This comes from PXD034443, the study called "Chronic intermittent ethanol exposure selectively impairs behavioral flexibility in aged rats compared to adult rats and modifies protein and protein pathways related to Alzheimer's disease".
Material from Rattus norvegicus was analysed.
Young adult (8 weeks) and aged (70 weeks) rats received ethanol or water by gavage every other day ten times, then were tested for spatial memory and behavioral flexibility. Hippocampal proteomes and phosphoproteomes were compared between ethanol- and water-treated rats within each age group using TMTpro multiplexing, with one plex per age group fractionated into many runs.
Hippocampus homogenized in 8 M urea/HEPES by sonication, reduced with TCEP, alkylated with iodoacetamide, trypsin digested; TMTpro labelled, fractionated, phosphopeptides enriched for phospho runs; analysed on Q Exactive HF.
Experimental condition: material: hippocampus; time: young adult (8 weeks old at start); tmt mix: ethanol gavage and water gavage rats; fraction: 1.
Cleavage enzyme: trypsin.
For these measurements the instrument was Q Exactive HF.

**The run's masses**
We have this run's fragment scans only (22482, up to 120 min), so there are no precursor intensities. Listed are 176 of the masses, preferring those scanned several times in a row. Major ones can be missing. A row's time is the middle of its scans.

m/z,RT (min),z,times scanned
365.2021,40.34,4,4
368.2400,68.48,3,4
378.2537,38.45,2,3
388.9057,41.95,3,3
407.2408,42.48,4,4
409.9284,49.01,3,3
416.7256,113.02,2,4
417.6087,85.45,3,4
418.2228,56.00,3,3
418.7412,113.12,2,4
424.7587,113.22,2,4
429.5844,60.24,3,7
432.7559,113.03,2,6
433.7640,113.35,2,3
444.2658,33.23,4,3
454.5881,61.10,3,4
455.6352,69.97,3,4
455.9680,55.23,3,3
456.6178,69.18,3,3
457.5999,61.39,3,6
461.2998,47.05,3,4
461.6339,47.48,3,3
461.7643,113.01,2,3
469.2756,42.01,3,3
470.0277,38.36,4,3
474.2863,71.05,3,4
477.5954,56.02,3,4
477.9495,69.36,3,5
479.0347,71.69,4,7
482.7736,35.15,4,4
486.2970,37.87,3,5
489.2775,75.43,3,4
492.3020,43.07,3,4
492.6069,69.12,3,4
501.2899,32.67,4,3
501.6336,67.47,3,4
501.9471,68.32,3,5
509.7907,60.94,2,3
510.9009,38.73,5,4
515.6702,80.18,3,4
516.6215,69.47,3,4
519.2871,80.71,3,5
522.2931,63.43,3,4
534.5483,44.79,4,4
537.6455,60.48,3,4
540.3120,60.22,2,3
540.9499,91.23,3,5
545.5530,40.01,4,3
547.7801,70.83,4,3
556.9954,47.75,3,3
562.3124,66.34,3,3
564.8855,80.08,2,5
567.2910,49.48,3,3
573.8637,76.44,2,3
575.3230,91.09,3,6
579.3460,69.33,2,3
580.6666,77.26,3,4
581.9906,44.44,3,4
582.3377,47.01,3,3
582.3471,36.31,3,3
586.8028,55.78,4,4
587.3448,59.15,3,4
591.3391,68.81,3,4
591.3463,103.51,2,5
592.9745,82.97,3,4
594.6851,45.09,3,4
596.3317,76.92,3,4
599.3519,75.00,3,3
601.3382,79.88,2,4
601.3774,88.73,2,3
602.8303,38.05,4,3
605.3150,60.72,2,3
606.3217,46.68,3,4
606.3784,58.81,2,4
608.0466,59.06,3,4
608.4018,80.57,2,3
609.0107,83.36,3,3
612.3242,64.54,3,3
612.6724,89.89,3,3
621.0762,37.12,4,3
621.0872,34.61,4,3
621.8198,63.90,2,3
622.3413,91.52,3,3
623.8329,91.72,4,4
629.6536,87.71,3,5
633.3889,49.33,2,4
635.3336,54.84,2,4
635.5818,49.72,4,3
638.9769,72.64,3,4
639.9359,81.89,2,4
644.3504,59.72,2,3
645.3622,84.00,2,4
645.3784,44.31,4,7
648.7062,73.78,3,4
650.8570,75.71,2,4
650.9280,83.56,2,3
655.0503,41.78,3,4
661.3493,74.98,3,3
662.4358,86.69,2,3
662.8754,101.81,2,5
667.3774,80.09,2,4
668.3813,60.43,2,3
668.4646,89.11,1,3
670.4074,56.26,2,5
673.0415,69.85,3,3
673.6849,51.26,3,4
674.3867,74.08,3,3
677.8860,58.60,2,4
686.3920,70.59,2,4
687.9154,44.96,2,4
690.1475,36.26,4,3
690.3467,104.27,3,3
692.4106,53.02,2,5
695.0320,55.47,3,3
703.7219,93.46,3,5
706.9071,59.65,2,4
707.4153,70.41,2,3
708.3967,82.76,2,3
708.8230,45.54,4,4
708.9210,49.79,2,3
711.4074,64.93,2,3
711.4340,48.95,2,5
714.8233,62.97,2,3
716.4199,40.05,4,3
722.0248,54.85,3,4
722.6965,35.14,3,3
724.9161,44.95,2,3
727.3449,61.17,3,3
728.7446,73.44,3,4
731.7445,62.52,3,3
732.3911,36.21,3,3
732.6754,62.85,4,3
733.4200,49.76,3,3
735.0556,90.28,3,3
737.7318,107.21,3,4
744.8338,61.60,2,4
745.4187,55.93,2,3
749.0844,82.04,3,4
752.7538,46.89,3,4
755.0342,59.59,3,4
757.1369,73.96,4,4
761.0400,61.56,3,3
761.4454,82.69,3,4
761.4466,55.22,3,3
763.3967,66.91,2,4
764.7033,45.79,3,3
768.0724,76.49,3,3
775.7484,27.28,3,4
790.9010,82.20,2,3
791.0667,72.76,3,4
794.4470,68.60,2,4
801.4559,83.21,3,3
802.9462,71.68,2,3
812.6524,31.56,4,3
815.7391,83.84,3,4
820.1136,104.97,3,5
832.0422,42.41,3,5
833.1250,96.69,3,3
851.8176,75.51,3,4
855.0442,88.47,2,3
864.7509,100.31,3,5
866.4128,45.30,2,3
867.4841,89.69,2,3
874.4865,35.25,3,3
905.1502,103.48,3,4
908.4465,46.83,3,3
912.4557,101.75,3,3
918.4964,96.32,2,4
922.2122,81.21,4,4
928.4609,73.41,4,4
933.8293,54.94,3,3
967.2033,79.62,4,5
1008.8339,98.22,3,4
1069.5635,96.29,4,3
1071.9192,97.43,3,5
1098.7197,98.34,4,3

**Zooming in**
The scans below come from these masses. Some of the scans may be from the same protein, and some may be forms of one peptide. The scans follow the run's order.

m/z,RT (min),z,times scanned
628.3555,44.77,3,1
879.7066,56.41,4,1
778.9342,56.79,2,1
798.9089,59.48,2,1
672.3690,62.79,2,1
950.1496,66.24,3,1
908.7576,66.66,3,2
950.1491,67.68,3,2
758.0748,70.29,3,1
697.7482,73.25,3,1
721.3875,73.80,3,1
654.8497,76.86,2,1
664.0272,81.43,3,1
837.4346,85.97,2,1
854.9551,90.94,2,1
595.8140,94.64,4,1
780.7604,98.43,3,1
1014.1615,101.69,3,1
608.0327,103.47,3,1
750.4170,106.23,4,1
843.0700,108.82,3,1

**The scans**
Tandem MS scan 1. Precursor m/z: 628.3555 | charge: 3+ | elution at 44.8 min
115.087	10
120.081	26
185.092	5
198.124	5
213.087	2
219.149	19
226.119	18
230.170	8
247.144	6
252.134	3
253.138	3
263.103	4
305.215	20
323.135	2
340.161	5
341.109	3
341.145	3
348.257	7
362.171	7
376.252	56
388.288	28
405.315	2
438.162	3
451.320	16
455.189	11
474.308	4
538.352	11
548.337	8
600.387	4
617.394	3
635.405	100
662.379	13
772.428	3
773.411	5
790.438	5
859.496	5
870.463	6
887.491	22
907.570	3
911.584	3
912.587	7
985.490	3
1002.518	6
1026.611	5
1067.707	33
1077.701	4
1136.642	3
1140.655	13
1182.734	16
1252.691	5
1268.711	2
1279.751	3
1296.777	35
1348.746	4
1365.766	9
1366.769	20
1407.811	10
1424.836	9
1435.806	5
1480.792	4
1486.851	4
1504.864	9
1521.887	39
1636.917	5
Leading candidate: VFDPQNDK[TMTpro]PSK[TMTpro] (secure)
From: Actin-related protein 2/3 complex subunit 3 (Arpc3, A0A9K3Y7C4)
Labelled peaks: y3 at 635.405 | y8 at 1521.887 | y6 at 1296.777 | y4 at 1067.707 | imm. F at 120.081 | internal PQNDK[TMTpro] at 887.491 | intact tag at 305.215 | a2 at 219.149 | internal PQ at 226.119 | y5 at 1182.734 | y1 at 451.320 | internal NDK[TMTpro] at 662.379 | y2 at 538.352 | internal DPQN at 455.189 | y7-NH3 at 1407.811 | y7 at 1424.836 | y8-NH3 at 1504.864 | internal DK[TMTpro] at 548.337 | b3 at 362.171 | b2 at 247.144 | internal PQ-CO at 198.124 | y9 at 1636.917 | internal QNDK[TMTpro] at 790.438 | internal PQN at 340.161 | internal PS at 185.092 | internal FD at 263.103 | y6-NH3 at 1279.751 | internal DPQ at 341.145 | y3-H2O at 617.394 | internal DP at 213.087

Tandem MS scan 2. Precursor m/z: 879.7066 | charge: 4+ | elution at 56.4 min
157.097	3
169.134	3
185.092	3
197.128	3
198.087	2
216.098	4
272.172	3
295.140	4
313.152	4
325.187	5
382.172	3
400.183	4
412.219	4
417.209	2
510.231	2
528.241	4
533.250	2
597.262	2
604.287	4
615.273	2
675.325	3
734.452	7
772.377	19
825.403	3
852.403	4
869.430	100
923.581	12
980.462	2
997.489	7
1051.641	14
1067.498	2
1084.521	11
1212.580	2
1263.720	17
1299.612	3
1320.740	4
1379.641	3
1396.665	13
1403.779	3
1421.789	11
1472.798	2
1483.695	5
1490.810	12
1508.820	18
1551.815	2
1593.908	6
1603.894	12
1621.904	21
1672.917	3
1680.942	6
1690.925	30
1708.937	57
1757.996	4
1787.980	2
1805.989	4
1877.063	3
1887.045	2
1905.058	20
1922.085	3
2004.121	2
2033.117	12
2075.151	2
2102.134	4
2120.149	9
Leading candidate: [TMTpro]-AK[TMTpro]DQPDGTSLSPVQSPSQSQPPAAC[Carbamidomethyl]TPR (secure)
From: Myosin phosphatase Rho interacting protein (Mprip, A0A0G2JUR5)
Labelled peaks: y8 at 869.430 | b11 at 1708.937 | b11-H2O at 1690.925 | b10 at 1621.904 | b13 at 1905.058 | y7 at 772.377 | b9 at 1508.820 | b6 at 1263.720 | b4 at 1051.641 | y13 at 1396.665 | b9-H2O at 1490.810 | b10-H2O at 1603.894 | b3 at 923.581 | b14 at 2033.117 | y10 at 1084.521 | b8 at 1421.789 | b15 at 2120.149 | y9 at 997.489 | a10 at 1593.908 | a11 at 1680.942 | y14 at 1483.695 | internal PVQ at 325.187 | internal QSP at 313.152 | y5 at 604.287 | internal QS at 216.098 | b15-H2O at 2102.134 | internal PSQSQ at 528.241 | b12 at 1805.989 | internal QSPS at 400.183 | y8-NH3 at 852.403 | internal QSP-H2O at 295.140 | b7 at 1320.740 | internal SPVQ at 412.219 | a13 at 1877.063 | internal PV-CO at 169.134 | internal SP at 185.092 | y12 at 1299.612 | y6 at 675.325 | y13-NH3 at 1379.641 | b8-H2O at 1403.779 | y2 at 272.172 | internal PV at 197.128 | internal SP-CO at 157.097 | y4 at 533.250 | y9-NH3 at 980.462 | y11 at 1212.580 | internal QS-H2O at 198.087 | y10-NH3 at 1067.498 | b12-H2O at 1787.980 | b13-H2O at 1887.045

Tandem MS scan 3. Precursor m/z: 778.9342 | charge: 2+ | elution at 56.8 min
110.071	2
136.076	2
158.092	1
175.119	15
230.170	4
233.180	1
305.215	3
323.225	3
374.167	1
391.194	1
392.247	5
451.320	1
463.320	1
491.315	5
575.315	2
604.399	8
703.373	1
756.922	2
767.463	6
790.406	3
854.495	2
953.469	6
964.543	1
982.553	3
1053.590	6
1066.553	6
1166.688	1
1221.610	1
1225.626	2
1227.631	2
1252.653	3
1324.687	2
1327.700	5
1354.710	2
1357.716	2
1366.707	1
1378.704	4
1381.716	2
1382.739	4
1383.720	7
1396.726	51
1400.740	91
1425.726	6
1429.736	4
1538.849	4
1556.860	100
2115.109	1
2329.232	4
Leading candidate: [TMTpro]-SVIYSQAITDR (secure)
From: Versican core protein (Vcan, D3Z9N6)
Labelled peaks: precursor at 1556.860 | y1 at 175.119 | b3 at 604.399 | b4 at 767.463 | b7 at 1053.590 | y9 at 1066.553 | y8 at 953.469 | b2 at 491.315 | b1 at 392.247 | b10 at 1382.739 | y7 at 790.406 | intact tag at 305.215 | b6 at 982.553 | b5 at 854.495 | imm. Y at 136.076 | y5 at 575.315 | y3-NH3 at 374.167 | y3 at 391.194 | y6 at 703.373 | b6-H2O at 964.543 | a2 at 463.320 | y1-NH3 at 158.092

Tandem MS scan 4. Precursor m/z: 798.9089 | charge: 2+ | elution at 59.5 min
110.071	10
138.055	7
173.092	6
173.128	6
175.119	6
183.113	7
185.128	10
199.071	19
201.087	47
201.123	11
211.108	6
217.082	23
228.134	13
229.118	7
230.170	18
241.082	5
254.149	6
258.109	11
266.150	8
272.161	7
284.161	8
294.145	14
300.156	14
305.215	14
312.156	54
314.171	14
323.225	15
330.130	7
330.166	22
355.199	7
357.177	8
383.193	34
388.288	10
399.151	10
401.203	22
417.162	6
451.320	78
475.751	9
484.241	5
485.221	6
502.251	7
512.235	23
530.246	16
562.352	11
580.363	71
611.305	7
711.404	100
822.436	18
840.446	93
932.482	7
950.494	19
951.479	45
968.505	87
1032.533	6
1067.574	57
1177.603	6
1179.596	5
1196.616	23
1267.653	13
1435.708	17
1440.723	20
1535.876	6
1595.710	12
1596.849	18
Leading candidate: ESIAEVQEMEK[TMTpro] (secure)
From: IQ motif and Sec7 domain ArfGEF 2 (Iqsec2, A0A8I6GKX8)
Labelled peaks: y3 at 711.404 | y4 at 840.446 | y5 at 968.505 | y1 at 451.320 | y2 at 580.363 | y6 at 1067.574 | b3-H2O at 312.156 | internal AE at 201.087 | y5-NH3 at 951.479 | b4-H2O at 383.193 | b5-H2O at 512.235 | b2 at 217.082 | y7 at 1196.616 | b4 at 401.203 | b3 at 330.166 | b2-H2O at 199.071 | y5-H2O at 950.494 | y4-H2O at 822.436 | b5 at 530.246 | intact tag at 305.215 | internal AEV at 300.156 | internal IAE at 314.171 | y8 at 1267.653 | internal VQ at 228.134 | internal QE at 258.109 | y2-H2O at 562.352 | internal SI at 201.123 | internal IA at 185.128 | y5-H2O++ at 475.751 | internal EVQ at 357.177 | internal EV at 229.118 | internal SIA at 272.161 | a5 at 502.251 | b6-H2O at 611.305 | internal SI-H2O at 183.113 | internal EV-H2O at 211.108 | internal AE-CO at 173.092 | internal SIA-H2O at 254.149 | internal SI-CO at 173.128 | y7-NH3 at 1179.596

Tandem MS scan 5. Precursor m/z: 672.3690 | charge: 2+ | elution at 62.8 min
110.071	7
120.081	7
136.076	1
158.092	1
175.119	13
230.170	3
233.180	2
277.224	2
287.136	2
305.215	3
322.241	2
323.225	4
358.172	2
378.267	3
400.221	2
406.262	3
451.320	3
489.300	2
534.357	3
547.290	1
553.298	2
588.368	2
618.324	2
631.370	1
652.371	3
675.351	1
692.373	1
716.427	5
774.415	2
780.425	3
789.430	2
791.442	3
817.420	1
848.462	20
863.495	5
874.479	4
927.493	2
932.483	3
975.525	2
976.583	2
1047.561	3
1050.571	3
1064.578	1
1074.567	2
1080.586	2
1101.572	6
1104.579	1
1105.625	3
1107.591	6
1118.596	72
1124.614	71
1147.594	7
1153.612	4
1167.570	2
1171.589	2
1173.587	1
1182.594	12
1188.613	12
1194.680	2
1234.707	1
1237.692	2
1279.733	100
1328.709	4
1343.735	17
Leading candidate: [TMTpro]-TM[Oxidation]VQFLER (probable)
From: Oxaloacetate tautomerase Fahd2a, mitochondrial (Fahd2a, B2RYW9)
Labelled peaks: precursor at 1343.735 | y1 at 175.119 | imm. F at 120.081 | b4-CH4SO at 716.427 | b5-CH4SO at 863.495 | y7-CH4SO at 874.479 | intact tag at 305.215 | b3 at 652.371 | b4 at 780.425 | a1 at 378.267 | y6 at 791.442 | b7-CH4SO at 1105.625 | b1 at 406.262 | b3-CH4SO at 588.368 | b2 at 553.298 | b5 at 927.493 | y3-NH3 at 400.221 | b6-CH4SO at 976.583 | b2-CH4SO at 489.300 | y2-NH3 at 287.136 | y6-NH3 at 774.415 | y1-NH3 at 158.092 | y4-NH3 at 547.290 | y5 at 692.373 | y5-NH3 at 675.351

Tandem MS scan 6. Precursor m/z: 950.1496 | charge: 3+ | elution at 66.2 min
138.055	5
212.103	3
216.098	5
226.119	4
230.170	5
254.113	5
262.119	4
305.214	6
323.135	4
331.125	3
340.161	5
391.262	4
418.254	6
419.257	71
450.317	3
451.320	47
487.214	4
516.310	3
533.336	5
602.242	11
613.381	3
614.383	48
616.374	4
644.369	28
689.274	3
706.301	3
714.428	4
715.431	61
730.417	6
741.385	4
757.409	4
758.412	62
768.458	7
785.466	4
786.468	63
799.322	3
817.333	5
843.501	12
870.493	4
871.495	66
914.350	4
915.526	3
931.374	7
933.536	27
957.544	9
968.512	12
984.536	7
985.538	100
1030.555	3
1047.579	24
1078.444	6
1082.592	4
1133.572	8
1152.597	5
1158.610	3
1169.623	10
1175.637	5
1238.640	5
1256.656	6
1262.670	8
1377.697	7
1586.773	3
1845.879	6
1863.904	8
Leading candidate: [TMTpro]-NPQNINPSSSQN[Deamidated]SQNFATYK[TMTpro] (secure)
From: Glutamate receptor 2 (Gria2, P19491)
Labelled peaks: b6 at 985.538 | b1 at 419.257 | b5 at 871.495 | y4 at 786.468 | b4 at 758.412 | y3 at 715.431 | y2 at 614.383 | y1 at 451.320 | b3 at 644.369 | y5 at 933.536 | y6 at 1047.579 | a5 at 843.501 | b6-NH3 at 968.512 | internal PSSSQN[Deamidated] at 602.242 | b8 at 1169.623 | a6 at 957.544 | y14 at 1863.904 | y8 at 1262.670 | y4-H2O at 768.458 | y9 at 1377.697 | intact tag at 305.214 | y14-H2O at 1845.879 | b9 at 1256.656 | a4 at 730.417 | internal PQN at 340.161 | y7 at 1175.637 | b8-NH3 at 1152.597 | internal SQ at 216.098 | b9-H2O at 1238.640 | a1 at 391.262 | internal PQ at 226.119 | b4-NH3 at 741.385 | b7 at 1082.592 | internal PSSSQ at 487.214 | a3 at 616.374 | internal NF at 262.119 | internal SQN[Deamidated] at 331.125 | b2 at 516.310 | y6-NH3 at 1030.555 | y5-H2O at 915.526 | internal NP at 212.103 | b12 at 1586.773 | y7-NH3 at 1158.610

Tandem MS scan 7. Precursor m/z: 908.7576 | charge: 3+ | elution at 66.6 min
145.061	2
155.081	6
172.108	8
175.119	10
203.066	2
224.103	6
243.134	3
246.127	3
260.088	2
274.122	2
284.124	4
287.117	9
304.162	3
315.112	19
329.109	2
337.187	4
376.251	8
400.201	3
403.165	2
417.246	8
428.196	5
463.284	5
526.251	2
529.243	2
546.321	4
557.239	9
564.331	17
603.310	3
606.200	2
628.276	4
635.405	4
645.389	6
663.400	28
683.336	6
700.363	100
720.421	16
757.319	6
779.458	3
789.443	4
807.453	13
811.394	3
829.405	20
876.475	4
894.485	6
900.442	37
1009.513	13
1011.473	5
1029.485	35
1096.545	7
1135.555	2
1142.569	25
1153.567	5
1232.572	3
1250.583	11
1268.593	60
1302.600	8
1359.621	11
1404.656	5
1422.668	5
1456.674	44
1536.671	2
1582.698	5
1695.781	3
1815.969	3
Leading candidate: [TMTpro]-ASTVGSSDSGDPGC[Carbamidomethyl]LEAEPGELER (secure)
From: Myosin phosphatase Rho interacting protein (Mprip, A0A0G2JUR5)
Labelled peaks: y6 at 700.363 | b11 at 1268.593 | y13 at 1456.674 | y8 at 900.442 | y9 at 1029.485 | b4 at 663.400 | y10 at 1142.569 | y7 at 829.405 | internal PGC[Carbamidomethyl] at 315.112 | b3 at 564.331 | b5 at 720.421 | b8 at 1009.513 | b6 at 807.453 | b11-H2O at 1250.583 | y12 at 1359.621 | y1 at 175.119 | internal PGC[Carbamidomethyl]LE at 557.239 | y11 at 1302.600 | y3 at 417.246 | b1 at 376.251 | b9 at 1096.545 | internal PG at 155.081 | y6-NH3 at 683.336 | b4-H2O at 645.389 | b7 at 894.485 | internal PGC[Carbamidomethyl]L at 428.196 | b10 at 1153.567 | y9-H2O at 1011.473 | b2 at 463.284 | b13 at 1422.668 | b13-H2O at 1404.656 | b14 at 1582.698 | a4 at 635.405 | b7-H2O at 876.475 | b3-H2O at 546.321 | b6-H2O at 789.443 | internal PGC[Carbamidomethyl]LEA at 628.276 | internal EPG at 284.124 | y7-H2O at 811.394 | y5 at 603.310 | internal C[Carbamidomethyl]L-CO at 246.127 | a6 at 779.458 | y2 at 304.162 | b15 at 1695.781 | internal LE at 243.134 | b10-H2O at 1135.555 | internal DSG at 260.088 | internal SD at 203.066 | internal C[Carbamidomethyl]LE at 403.165 | internal C[Carbamidomethyl]L at 274.122 | internal GS at 145.061 | internal PGELE at 526.251

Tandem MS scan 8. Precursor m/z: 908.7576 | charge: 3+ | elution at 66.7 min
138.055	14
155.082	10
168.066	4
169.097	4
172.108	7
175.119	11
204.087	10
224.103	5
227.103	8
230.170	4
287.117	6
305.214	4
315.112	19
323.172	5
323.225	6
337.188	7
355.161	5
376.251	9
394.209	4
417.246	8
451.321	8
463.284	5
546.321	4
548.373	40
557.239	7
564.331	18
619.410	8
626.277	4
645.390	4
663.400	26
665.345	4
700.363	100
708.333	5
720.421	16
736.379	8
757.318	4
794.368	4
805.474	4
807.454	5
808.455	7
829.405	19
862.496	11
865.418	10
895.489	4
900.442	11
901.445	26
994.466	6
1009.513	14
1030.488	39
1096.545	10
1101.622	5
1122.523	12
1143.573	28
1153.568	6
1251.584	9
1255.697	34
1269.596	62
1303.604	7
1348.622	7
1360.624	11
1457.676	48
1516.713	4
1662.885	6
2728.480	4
The same precursor as scan 7 and at about the same time. Recurring here: scan 7's b8, b9, b10, y1, y3, y6, y7 and y8.
Leading candidate: [TMTpro]-ASTVGSSDSGDPGC[Carbamidomethyl]LEAEPGELER (secure)
From: Myosin phosphatase Rho interacting protein (Mprip, A0A0G2JUR5)
Labelled peaks: y6 at 700.363 | b4 at 663.400 | y7 at 829.405 | internal PGC[Carbamidomethyl] at 315.112 | b3 at 564.331 | b5 at 720.421 | b8 at 1009.513 | y8 at 900.442 | y1 at 175.119 | b9 at 1096.545 | b1 at 376.251 | y3 at 417.246 | internal PGC[Carbamidomethyl]LE at 557.239 | b10 at 1153.568 | internal AEPG at 355.161 | b6 at 807.454 | b2 at 463.284 | b3-H2O at 546.321 | b4-H2O at 645.390 | intact tag at 305.214

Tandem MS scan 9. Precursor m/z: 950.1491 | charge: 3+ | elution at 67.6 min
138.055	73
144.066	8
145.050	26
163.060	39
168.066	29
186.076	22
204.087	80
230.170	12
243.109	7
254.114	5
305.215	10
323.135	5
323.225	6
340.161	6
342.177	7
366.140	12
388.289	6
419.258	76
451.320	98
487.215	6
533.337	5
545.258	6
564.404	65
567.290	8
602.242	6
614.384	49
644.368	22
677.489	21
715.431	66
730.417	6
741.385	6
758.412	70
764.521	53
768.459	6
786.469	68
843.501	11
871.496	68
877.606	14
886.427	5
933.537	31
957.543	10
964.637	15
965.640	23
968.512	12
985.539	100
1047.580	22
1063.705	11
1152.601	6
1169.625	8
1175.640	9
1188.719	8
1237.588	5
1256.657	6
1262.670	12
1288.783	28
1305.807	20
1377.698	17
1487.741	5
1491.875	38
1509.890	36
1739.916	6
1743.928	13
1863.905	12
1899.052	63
Same precursor as scan 6. The peaks in common include that scan's y3, y4, y5, y6, y7, y8, y9 and y14.
Leading candidate: [TMTpro]-NPQNINPSSSQN[Deamidated]SQNFATYK[TMTpro] (secure)
From: Glutamate receptor 2 (Gria2, P19491)
Labelled peaks: b6 at 985.539 | y1 at 451.320 | b1 at 419.258 | b4 at 758.412 | y4 at 786.469 | b5 at 871.496 | y3 at 715.431 | y2 at 614.384 | y5 at 933.537 | y6 at 1047.580 | b3 at 644.368 | y9 at 1377.698 | y8 at 1262.670 | y14 at 1863.905 | b6-NH3 at 968.512 | a5 at 843.501 | intact tag at 305.215 | a6 at 957.543 | y7 at 1175.640 | b8 at 1169.625 | internal PQNIN at 567.290 | internal NIN at 342.177 | internal QN at 243.109 | b8-NH3 at 1152.601 | b9 at 1256.657 | internal PSSSQN[Deamidated] at 602.242 | a4 at 730.417 | internal PQN at 340.161 | y4-H2O at 768.459 | b4-NH3 at 741.385 | internal PSSSQ at 487.215 | y10-H2O at 1487.741

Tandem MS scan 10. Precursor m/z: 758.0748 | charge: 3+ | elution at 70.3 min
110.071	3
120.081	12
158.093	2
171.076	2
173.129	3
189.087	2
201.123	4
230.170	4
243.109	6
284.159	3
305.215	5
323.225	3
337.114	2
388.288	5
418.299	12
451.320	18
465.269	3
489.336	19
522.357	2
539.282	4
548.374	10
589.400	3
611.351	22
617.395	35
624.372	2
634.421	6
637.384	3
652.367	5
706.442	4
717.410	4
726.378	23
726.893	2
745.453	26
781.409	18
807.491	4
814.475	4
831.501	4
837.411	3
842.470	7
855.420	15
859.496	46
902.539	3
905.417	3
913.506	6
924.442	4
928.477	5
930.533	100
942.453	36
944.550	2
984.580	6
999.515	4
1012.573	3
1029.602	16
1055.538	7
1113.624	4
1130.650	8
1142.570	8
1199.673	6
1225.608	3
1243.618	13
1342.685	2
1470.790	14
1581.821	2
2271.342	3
Leading candidate: [TMTpro]-LAQQNAVTSLSEDC[Carbamidomethyl]K[TMTpro] (secure)
From: Protein-tyrosine kinase 2-beta (Ptk2b, P70600)
Labelled peaks: b6 at 930.533 | b5 at 859.496 | y5 at 942.453 | b3 at 617.395 | b4 at 745.453 | y3 at 726.378 | y2 at 611.351 | b2 at 489.336 | y1 at 451.320 | b7 at 1029.602 | y4 at 855.420 | y8 at 1243.618 | b1 at 418.299 | y7 at 1142.570 | b8 at 1130.650 | b5-NH3 at 842.470 | y6 at 1055.538 | b6-NH3 at 913.506 | b9-H2O at 1199.673 | internal QN at 243.109 | intact tag at 305.215 | a5 at 831.501 | y5-H2O at 924.442 | internal VT at 201.123 | b8-NH3 at 1113.624 | internal VT-CO at 173.129 | y4-H2O at 837.411 | b7-NH3 at 1012.573 | a6 at 902.539 | y8-H2O at 1225.608 | a3 at 589.400 | internal TS at 189.087 | internal TS-H2O at 171.076 | y9 at 1342.685

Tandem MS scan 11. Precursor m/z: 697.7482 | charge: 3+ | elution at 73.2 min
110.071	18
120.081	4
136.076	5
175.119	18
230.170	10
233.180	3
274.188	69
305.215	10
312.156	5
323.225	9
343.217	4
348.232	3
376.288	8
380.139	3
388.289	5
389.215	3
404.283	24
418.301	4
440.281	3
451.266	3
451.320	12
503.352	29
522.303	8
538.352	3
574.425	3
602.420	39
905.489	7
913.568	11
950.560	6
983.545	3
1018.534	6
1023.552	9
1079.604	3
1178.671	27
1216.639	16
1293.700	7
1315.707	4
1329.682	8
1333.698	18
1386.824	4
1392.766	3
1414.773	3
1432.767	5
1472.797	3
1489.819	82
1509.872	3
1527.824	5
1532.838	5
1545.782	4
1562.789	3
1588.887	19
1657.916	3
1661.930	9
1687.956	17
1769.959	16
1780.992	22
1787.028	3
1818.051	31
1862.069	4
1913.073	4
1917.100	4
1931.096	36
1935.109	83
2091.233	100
Leading candidate: [TMTpro]-VVVPVDVEK[TMTpro]EDVR (secure)
From: Protein-tyrosine kinase 2-beta (Ptk2b, P70600)
Labelled peaks: precursor at 2091.233 | y10 at 1489.819 | y2 at 274.188 | b3 at 602.420 | b11 at 1818.051 | b2 at 503.352 | y7 at 1178.671 | b1 at 404.283 | y11 at 1588.887 | y1 at 175.119 | y12 at 1687.956 | b6 at 913.568 | intact tag at 305.215 | a1 at 376.288 | y8 at 1293.700 | y5 at 950.560 | internal PVD at 312.156 | y6 at 1079.604 | y3 at 389.215 | y10-NH3 at 1472.797 | y9 at 1392.766 | a3 at 574.425

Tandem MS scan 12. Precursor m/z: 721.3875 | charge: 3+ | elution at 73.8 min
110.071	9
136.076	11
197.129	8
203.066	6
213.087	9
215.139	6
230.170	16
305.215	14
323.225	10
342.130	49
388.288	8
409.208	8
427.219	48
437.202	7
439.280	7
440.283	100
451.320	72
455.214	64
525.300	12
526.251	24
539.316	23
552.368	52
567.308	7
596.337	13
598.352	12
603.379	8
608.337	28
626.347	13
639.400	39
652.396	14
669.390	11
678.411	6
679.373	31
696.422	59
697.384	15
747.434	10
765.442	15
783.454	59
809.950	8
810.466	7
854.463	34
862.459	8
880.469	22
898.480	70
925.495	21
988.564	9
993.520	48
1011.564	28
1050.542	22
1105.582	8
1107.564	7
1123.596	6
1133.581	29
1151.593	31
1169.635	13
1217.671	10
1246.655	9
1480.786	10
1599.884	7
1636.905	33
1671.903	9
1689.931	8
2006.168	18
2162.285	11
Leading candidate: [TMTpro]-Q[Ammonia-loss]TEIAYGTLDSGSTK[TMTpro] (favoured)
From: Glutamate receptor 2 (Gria2, P19491) (or a close relative), if the peptide is right
Labelled peaks: y1 at 451.320 | y6 at 898.480 | y4 at 696.422 | y5 at 783.454 | y2 at 552.368 | b6 at 993.520 | y3 at 639.400 | b8 at 1151.593 | b8-H2O at 1133.581 | y7 at 1011.564 | y6-H2O at 880.469 | b7 at 1050.542 | y5-H2O at 765.442 | intact tag at 305.215 | y9 at 1169.635 | imm. Y at 136.076 | b9-H2O at 1246.655 | internal TL-H2O at 197.129 | a8 at 1123.596 | internal TL at 215.139 | internal DS at 203.066 | y4-H2O at 678.411

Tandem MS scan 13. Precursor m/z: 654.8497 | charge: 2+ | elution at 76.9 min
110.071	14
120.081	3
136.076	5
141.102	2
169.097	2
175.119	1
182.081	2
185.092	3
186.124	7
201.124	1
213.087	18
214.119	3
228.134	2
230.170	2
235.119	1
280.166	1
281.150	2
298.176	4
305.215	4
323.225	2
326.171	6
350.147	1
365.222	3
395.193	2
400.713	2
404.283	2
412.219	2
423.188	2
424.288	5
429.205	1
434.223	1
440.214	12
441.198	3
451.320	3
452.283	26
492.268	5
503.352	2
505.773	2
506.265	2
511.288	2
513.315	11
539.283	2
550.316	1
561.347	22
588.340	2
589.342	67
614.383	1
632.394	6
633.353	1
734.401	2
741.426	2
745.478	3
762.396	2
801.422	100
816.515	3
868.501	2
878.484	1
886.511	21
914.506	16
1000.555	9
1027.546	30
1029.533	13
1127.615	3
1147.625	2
Leading candidate: [TMTpro]-FHPDINVY (probable)
From: Versican core protein (Vcan, D3Z9N6)
Labelled peaks: b4 at 801.422 | b2 at 589.342 | b1 at 452.283 | a2 at 561.347 | a5 at 886.511 | internal PD at 213.087 | b5 at 914.506 | imm. H at 110.071 | internal PDIN at 440.214 | internal NV-CO at 186.124 | internal PDI at 326.171 | a1 at 424.288 | imm. Y at 136.076 | intact tag at 305.215 | b7 at 1127.615 | internal NV at 214.119 | imm. F at 120.081 | internal PD-CO at 185.092 | internal PDINV at 539.283 | internal IN at 228.134 | y3 at 395.193 | y1 at 182.081 | b6-NH3++ at 506.265 | b6-H2O++ at 505.773 | y2 at 281.150 | internal HP at 235.119 | internal HPD at 350.147

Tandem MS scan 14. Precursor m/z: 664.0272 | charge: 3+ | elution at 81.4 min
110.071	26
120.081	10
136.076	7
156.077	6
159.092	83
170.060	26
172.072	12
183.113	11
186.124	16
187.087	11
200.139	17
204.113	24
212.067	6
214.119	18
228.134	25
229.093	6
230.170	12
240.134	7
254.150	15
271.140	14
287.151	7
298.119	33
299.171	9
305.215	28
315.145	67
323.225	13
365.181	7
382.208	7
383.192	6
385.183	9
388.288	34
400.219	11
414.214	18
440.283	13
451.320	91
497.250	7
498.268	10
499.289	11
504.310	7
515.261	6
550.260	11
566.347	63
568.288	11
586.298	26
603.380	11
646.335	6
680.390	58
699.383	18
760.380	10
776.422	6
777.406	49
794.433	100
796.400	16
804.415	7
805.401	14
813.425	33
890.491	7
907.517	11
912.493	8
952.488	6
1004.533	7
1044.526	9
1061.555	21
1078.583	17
Leading candidate: WQVTAINVGNINNDK[TMTpro] (secure)
From: Glutamate receptor 2 (Gria2, P19491)
Labelled peaks: y4 at 794.433 | y1 at 451.320 | imm. W at 159.092 | b2 at 315.145 | y2 at 566.347 | y3 at 680.390 | y4-NH3 at 777.406 | b7 at 813.425 | b2-NH3 at 298.119 | intact tag at 305.215 | b5 at 586.298 | internal QV at 228.134 | y7-NH3 at 1061.555 | internal NV at 214.119 | b6 at 699.383 | b3 at 414.214 | internal QV-CO at 200.139 | y7 at 1078.583 | internal NV-CO at 186.124 | b7-NH3 at 796.400 | internal NVG at 271.140 | internal GN at 172.072 | b5-H2O at 568.288 | y5 at 907.517 | internal QVTA at 400.219 | internal AIN at 299.171 | internal NVGN at 385.183 | b8 at 912.493 | b4-H2O at 497.250 | y6-NH3 at 1004.533 | y5-NH3 at 890.491 | a2 at 287.151 | y4-H2O at 776.422 | b9-NH3 at 952.488 | b4 at 515.261 | internal NN at 229.093

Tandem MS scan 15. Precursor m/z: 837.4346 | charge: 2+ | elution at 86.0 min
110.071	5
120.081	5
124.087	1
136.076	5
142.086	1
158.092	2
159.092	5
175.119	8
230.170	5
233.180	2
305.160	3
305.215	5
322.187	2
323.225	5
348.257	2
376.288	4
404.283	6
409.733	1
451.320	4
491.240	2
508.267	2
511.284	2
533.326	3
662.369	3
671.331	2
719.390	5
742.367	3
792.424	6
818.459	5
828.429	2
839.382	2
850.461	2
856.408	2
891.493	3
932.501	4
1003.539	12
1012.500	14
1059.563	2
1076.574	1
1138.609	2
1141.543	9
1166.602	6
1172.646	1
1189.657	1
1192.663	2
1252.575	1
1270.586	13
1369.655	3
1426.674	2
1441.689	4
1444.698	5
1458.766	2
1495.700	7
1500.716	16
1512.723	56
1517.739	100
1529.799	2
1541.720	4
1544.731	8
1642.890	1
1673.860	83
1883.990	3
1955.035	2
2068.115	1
Leading candidate: [TMTpro]-VEEGVNAYWFR (secure)
From: Immunoglobulin superfamily containing leucine-rich repeat protein 2 (Islr2, M0R4G0)
Labelled peaks: precursor at 1673.860 | y8 at 1012.500 | y10 at 1270.586 | b7 at 1003.539 | y9 at 1141.543 | y1 at 175.119 | b1 at 404.283 | b8 at 1166.602 | imm. W at 159.092 | b4 at 719.390 | intact tag at 305.215 | imm. F at 120.081 | imm. Y at 136.076 | b5 at 818.459 | b6 at 932.501 | a1 at 376.288 | b3 at 662.369 | b2 at 533.326 | y2-NH3 at 305.160 | y5 at 742.367 | y3-NH3 at 491.240 | y6-NH3 at 839.382 | y4 at 671.331 | y6 at 856.408 | y3 at 508.267 | y1-NH3 at 158.092 | y2 at 322.187 | a8 at 1138.609 | precursor-H2O++ at 828.429 | y10-H2O at 1252.575

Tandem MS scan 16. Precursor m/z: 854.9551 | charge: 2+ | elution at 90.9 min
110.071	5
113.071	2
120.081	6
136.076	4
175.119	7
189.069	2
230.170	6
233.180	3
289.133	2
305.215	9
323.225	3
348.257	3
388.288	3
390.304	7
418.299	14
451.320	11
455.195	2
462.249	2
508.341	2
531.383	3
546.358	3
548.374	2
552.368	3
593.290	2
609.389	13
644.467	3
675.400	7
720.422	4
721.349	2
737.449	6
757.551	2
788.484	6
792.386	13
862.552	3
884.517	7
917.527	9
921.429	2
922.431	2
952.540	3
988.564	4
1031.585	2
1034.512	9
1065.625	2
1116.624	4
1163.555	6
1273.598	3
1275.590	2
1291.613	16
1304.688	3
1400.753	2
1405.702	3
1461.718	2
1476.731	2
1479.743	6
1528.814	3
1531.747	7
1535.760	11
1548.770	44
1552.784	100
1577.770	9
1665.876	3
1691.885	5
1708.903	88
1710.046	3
Leading candidate: [TMTpro]-IQELEAQMGVMR (secure)
From: Myosin phosphatase Rho interacting protein (Mprip, A0A0G2JUR5)
Labelled peaks: precursor at 1708.903 | y11 at 1291.613 | b1 at 418.299 | y7 at 792.386 | y9 at 1034.512 | intact tag at 305.215 | b5 at 917.527 | a1 at 390.304 | y1 at 175.119 | b3 at 675.400 | b4 at 788.484 | y10 at 1163.555 | b6 at 988.564 | b7 at 1116.624 | b2 at 546.358 | y11-H2O at 1273.598 | b9 at 1304.688 | y2-NH3 at 289.133 | y4 at 462.249 | y8 at 921.429 | y6 at 721.349 | y5 at 593.290

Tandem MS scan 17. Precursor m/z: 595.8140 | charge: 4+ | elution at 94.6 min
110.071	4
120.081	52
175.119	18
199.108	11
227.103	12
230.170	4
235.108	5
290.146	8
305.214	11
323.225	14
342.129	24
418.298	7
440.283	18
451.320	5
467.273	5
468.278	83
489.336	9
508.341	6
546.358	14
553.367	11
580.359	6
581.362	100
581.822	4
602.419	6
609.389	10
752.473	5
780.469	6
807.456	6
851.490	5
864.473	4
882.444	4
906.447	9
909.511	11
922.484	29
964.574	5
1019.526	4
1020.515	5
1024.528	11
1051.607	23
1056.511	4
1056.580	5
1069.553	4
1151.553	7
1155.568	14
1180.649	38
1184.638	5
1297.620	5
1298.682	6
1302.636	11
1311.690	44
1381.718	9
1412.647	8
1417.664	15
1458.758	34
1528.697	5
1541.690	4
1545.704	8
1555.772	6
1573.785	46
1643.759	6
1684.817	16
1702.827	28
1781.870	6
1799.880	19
Leading candidate: [TMTpro]-YLPEDFMESLK[TMTpro]EDR (secure)
From: Protein-tyrosine kinase 2-beta (Ptk2b, P70600)
Labelled peaks: b2 at 581.362 | b1 at 468.278 | imm. F at 120.081 | y10 at 1573.785 | y8 at 1311.690 | y7 at 1180.649 | y9 at 1458.758 | b5 at 922.484 | y11 at 1702.827 | internal PED at 342.129 | y6 at 1051.607 | y12 at 1799.880 | a1 at 440.283 | y1 at 175.119 | y11-H2O at 1684.817 | internal PE at 227.103 | internal PE-CO at 199.108 | a2 at 553.367 | intact tag at 305.214 | y2 at 290.146 | b4 at 807.456 | y10-H2O at 1555.772 | y12-H2O at 1781.870 | y5 at 964.574 | y4 at 851.490 | y7-H2O++ at 581.822 | b6 at 1069.553

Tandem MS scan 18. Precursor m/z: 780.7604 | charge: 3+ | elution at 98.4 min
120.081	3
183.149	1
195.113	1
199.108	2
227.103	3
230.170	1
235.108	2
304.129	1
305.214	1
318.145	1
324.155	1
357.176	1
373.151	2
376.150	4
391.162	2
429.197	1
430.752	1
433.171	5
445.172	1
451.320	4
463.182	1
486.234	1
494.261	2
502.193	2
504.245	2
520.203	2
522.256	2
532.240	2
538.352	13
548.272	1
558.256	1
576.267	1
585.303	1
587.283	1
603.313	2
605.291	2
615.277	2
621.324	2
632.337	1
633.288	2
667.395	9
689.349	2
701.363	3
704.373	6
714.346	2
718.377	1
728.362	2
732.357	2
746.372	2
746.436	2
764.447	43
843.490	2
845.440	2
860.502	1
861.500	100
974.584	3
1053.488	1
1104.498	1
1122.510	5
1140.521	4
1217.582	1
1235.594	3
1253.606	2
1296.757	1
Leading candidate: FSSSIVGPYDSIILPPESK[TMTpro] (secure)
From: Oxaloacetate tautomerase Fahd2a, mitochondrial (Fahd2a, B2RYW9)
Labelled peaks: y5 at 861.500 | y4 at 764.447 | y2 at 538.352 | y3 at 667.395 | internal GPYD at 433.171 | b11-H2O at 1122.510 | y1 at 451.320 | internal PYD at 376.150 | b11 at 1140.521 | imm. F at 120.081 | y6 at 974.584 | internal PE at 227.103 | b12-H2O at 1235.594 | b4-H2O at 391.162 | b6 at 621.324 | y4-H2O at 746.436 | y5-H2O at 843.490 | b5-H2O at 504.245 | internal PE-CO at 199.108 | a5 at 494.261 | b6-H2O at 603.313 | b12 at 1253.606 | b5 at 522.256 | b2 at 235.108 | internal PYDSII at 689.349 | internal PYDS at 463.182 | internal PPE at 324.155 | internal PYDSI at 576.267 | internal GPY at 318.145 | internal PP at 195.113 | b10 at 1053.488 | b3-H2O at 304.129 | intact tag at 305.214

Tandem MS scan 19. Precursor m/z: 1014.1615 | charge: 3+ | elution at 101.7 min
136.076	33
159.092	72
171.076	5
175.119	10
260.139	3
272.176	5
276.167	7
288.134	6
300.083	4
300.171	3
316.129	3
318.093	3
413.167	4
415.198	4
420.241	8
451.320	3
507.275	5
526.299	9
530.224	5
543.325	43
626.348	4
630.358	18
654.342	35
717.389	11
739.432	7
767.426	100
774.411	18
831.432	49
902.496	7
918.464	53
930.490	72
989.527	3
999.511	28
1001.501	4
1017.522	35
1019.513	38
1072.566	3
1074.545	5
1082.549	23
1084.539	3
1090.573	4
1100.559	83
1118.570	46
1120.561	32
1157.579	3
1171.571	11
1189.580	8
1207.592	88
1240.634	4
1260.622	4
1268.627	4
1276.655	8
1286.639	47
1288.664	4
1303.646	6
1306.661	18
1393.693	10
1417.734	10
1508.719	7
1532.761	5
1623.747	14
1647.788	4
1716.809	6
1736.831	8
Leading candidate: [TMTpro]-DSFLYSTWLDDSVSTTSGGSSPGLTR (secure)
From: Rap1 GTPase-activating protein (Rap1gap, A0A8I5ZN32)
Labelled peaks: b4 at 767.426 | y13 at 1207.592 | b7-H2O at 1100.559 | imm. W at 159.092 | b5 at 930.490 | y10 at 918.464 | y9 at 831.432 | b8-H2O at 1286.639 | b7 at 1118.570 | y5 at 543.325 | y11 at 1019.513 | b3 at 654.342 | b6 at 1017.522 | imm. Y at 136.076 | y12 at 1120.561 | b6-H2O at 999.511 | y14 at 1306.661 | y6 at 630.358 | y8 at 774.411 | y17 at 1623.747 | y7 at 717.389 | y1 at 175.119 | b9 at 1417.734 | y15 at 1393.693 | y5-NH3 at 526.299 | y13-H2O at 1189.580 | b1 at 420.241 | y18 at 1736.831 | y16 at 1508.719 | y2 at 276.167 | a5 at 902.496 | a4 at 739.432 | internal TW at 288.134 | b12-H2O at 1716.809 | b10 at 1532.761 | b2 at 507.275 | internal WL-CO at 272.176 | internal WLDD at 530.224 | a7 at 1090.573 | internal WLD at 415.198 | a3 at 626.348 | y11-H2O at 1001.501 | internal DDS-H2O at 300.083 | b11 at 1647.788 | internal TW-CO at 260.139 | internal DDS at 318.093 | internal WL at 300.171 | a6 at 989.527

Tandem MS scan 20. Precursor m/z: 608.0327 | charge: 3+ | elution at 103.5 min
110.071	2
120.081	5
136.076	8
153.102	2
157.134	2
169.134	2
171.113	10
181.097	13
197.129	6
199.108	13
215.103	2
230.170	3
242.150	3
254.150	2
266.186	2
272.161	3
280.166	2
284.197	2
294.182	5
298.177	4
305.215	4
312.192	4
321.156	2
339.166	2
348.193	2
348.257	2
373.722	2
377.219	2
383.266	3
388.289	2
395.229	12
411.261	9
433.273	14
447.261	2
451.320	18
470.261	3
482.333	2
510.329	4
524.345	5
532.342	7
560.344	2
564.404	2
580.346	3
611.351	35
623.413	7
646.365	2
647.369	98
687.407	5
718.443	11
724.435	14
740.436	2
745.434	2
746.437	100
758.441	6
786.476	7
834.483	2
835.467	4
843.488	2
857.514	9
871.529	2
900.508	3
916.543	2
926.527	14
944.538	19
Leading candidate: VPTLVLYALQIC[Carbamidomethyl]K[TMTpro] (secure)
From: Protein-tyrosine kinase 2-beta (Ptk2b, P70600)
Labelled peaks: y2 at 611.351 | y1 at 451.320 | y3 at 724.435 | b8 at 857.514 | b4 at 411.261 | imm. Y at 136.076 | b6 at 623.413 | b7 at 786.476 | b2 at 197.129 | internal PTLVLY at 687.407 | internal PTLVL at 524.345 | internal PTL-H2O at 294.182 | b5 at 510.329 | intact tag at 305.215 | y4-NH3 at 835.467 | internal PTL at 312.192 | b3 at 298.177 | a4 at 383.266 | y4-H2O at 834.483 | internal LYA at 348.193 | internal VLYA at 447.261 | a5 at 482.333 | b3-H2O at 280.166 | a2 at 169.134

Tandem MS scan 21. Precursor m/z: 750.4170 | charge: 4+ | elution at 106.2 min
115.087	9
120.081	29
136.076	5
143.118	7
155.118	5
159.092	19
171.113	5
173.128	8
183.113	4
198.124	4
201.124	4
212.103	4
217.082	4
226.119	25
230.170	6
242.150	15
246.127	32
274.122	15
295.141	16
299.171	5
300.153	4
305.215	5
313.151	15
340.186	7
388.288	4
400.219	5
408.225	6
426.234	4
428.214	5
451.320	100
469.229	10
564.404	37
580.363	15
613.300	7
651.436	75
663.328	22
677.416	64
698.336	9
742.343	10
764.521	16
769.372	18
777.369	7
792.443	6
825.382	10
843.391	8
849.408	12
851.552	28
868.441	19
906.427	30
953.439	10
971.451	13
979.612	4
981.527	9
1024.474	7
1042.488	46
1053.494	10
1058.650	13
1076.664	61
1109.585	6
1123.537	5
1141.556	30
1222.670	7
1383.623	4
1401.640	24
Leading candidate: C[Carbamidomethyl]LPLEETQAVLQLGIEGAPQSLSIK[TMTpro] (secure)
From: Protein-tyrosine kinase 2-beta (Ptk2b, P70600)
Labelled peaks: y1 at 451.320 | y3 at 651.436 | y7 at 1076.664 | b9 at 1042.488 | y2 at 564.404 | a2 at 246.127 | b10 at 1141.556 | y5 at 851.552 | internal PQ at 226.119 | y4 at 764.521 | internal PQS-H2O at 295.141 | b2 at 274.122 | internal PQS at 313.151 | internal LQ at 242.150 | y7-H2O at 1058.650 | b8 at 971.451 | internal PLEE at 469.229 | b7-H2O at 825.382 | b8-H2O at 953.439 | b6 at 742.343 | internal PLEETQ at 698.336 | internal SL-CO at 173.128 | b7 at 843.391 | internal PLE at 340.186 | internal AV-CO at 143.118 | b9-H2O at 1024.474 | b5 at 613.300 | intact tag at 305.215 | internal TQAV at 400.219 | internal QAV at 299.171 | b10-H2O at 1123.537 | internal AV at 171.113 | internal SL-H2O at 183.113 | internal PQ-CO at 198.124 | internal SL at 201.124 | y6 at 979.612 | internal PQSL at 426.234

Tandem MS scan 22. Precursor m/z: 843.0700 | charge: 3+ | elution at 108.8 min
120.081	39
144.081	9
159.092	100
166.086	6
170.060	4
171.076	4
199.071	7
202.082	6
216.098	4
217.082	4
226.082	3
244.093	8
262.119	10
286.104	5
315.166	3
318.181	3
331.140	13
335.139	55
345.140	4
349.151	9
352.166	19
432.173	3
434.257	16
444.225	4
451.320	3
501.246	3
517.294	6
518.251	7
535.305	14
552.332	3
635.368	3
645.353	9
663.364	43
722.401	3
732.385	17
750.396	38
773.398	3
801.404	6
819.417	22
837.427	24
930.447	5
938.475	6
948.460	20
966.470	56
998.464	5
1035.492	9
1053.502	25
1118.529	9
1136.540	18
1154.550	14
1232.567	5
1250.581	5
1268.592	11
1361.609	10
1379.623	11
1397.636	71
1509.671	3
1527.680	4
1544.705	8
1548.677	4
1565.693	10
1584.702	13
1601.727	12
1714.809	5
Leading candidate: [TMTpro]-ETQSSESTNEFGIFNSLWF (secure)
From: Glutamate receptor 2 (Gria2, P19491)
Labelled peaks: imm. W at 159.092 | b10 at 1397.636 | b6 at 966.470 | b3 at 663.364 | imm. F at 120.081 | b4 at 750.396 | b7 at 1053.502 | b5 at 837.427 | b5-H2O at 819.417 | b6-H2O at 948.460 | y2 at 352.166 | b8-H2O at 1136.540 | b4-H2O at 732.385 | b1 at 434.257 | b8 at 1154.550 | b2 at 535.305 | internal FNS-H2O at 331.140 | b12-NH3 at 1584.702 | b12 at 1601.727 | b9 at 1268.592 | b10-H2O at 1379.623 | internal FN at 262.119 | b7-H2O at 1035.492 | b3-H2O at 645.353 | internal FNS at 349.151 | b11 at 1544.705 | internal NE at 244.093 | internal SE-H2O at 199.071 | b2-H2O at 517.294 | a6 at 938.475 | internal NS at 202.082 | y1 at 166.086 | b13 at 1714.809 | b9-H2O at 1250.581 | internal QS at 216.098 | b11-NH3 at 1527.680 | internal TNE at 345.140 | internal SE at 217.082 | internal NSLW at 501.246 | internal NE-H2O at 226.082 | a3 at 635.368 | internal FGI at 318.181 | internal NSL at 315.166 | internal QSSE at 432.173 | a4 at 722.401

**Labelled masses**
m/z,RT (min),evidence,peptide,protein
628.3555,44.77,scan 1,VFDPQNDK[TMTpro]PSK[TMTpro],Arpc3
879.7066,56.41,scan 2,[TMTpro]-AK[TMTpro]DQPDGTSLSPVQSPSQSQPPAAC[Carbamidomethyl]TPR,Mprip
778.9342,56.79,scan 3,[TMTpro]-SVIYSQAITDR,Vcan
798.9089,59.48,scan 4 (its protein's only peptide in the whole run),ESIAEVQEMEK[TMTpro],Iqsec2 (rests on one peptide)
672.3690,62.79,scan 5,[TMTpro]-TM[Oxidation]VQFLER,Fahd2a
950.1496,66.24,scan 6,[TMTpro]-NPQNINPSSSQN[Deamidated]SQNFATYK[TMTpro],Gria2
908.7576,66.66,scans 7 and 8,[TMTpro]-ASTVGSSDSGDPGC[Carbamidomethyl]LEAEPGELER,Mprip
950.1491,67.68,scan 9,[TMTpro]-NPQNINPSSSQN[Deamidated]SQNFATYK[TMTpro],Gria2
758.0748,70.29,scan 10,[TMTpro]-LAQQNAVTSLSEDC[Carbamidomethyl]K[TMTpro],Ptk2b
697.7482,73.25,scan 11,[TMTpro]-VVVPVDVEK[TMTpro]EDVR,Ptk2b
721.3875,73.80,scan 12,[TMTpro]-Q[Ammonia-loss]TEIAYGTLDSGSTK[TMTpro] (uncertain),"Gria2 (or a close relative), if the peptide is right"
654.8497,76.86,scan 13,[TMTpro]-FHPDINVY,Vcan
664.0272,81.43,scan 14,WQVTAINVGNINNDK[TMTpro],Gria2
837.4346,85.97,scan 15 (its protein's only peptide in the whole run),[TMTpro]-VEEGVNAYWFR,Islr2 (rests on one peptide)
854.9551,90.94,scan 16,[TMTpro]-IQELEAQMGVMR,Mprip
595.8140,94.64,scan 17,[TMTpro]-YLPEDFMESLK[TMTpro]EDR,Ptk2b
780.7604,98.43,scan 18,FSSSIVGPYDSIILPPESK[TMTpro],Fahd2a
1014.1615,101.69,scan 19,[TMTpro]-DSFLYSTWLDDSVSTTSGGSSPGLTR,Rap1gap
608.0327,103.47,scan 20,VPTLVLYALQIC[Carbamidomethyl]K[TMTpro],Ptk2b
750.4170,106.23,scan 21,C[Carbamidomethyl]LPLEETQAVLQLGIEGAPQSLSIK[TMTpro],Ptk2b
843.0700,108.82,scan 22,[TMTpro]-ETQSSESTNEFGIFNSLWF,Gria2

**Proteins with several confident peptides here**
- Scans 2, 7, 8 and 16: 3 peptides of Myosin phosphatase Rho interacting protein (Mprip, A0A0G2JUR5). These scans cover residues 216-243, 681-704 and 2073-2084 of its 2428 residues.
- Scans 3 and 13: 2 peptides of Versican core protein (Vcan, D3Z9N6). These scans cover residues 412-422 and 1297-1304 of its 1621 residues.
- Scans 5 and 18: 2 peptides of Oxaloacetate tautomerase Fahd2a, mitochondrial (Fahd2a, B2RYW9). These scans cover residues 65-72 and 136-154 of its 313 residues.
- Scans 6, 9, 14 and 22: 3 peptides of Glutamate receptor 2 (Gria2, P19491). These scans cover residues 173-187, 582-600 and 851-870 of its 883 residues. Scan 12 may belong here too.
- Scans 10, 11, 17, 20 and 21: 5 peptides of Protein-tyrosine kinase 2-beta (Ptk2b, P70600). These scans cover residues 27-39, 135-148, 310-334, 523-535 and 959-973 of its 1009 residues.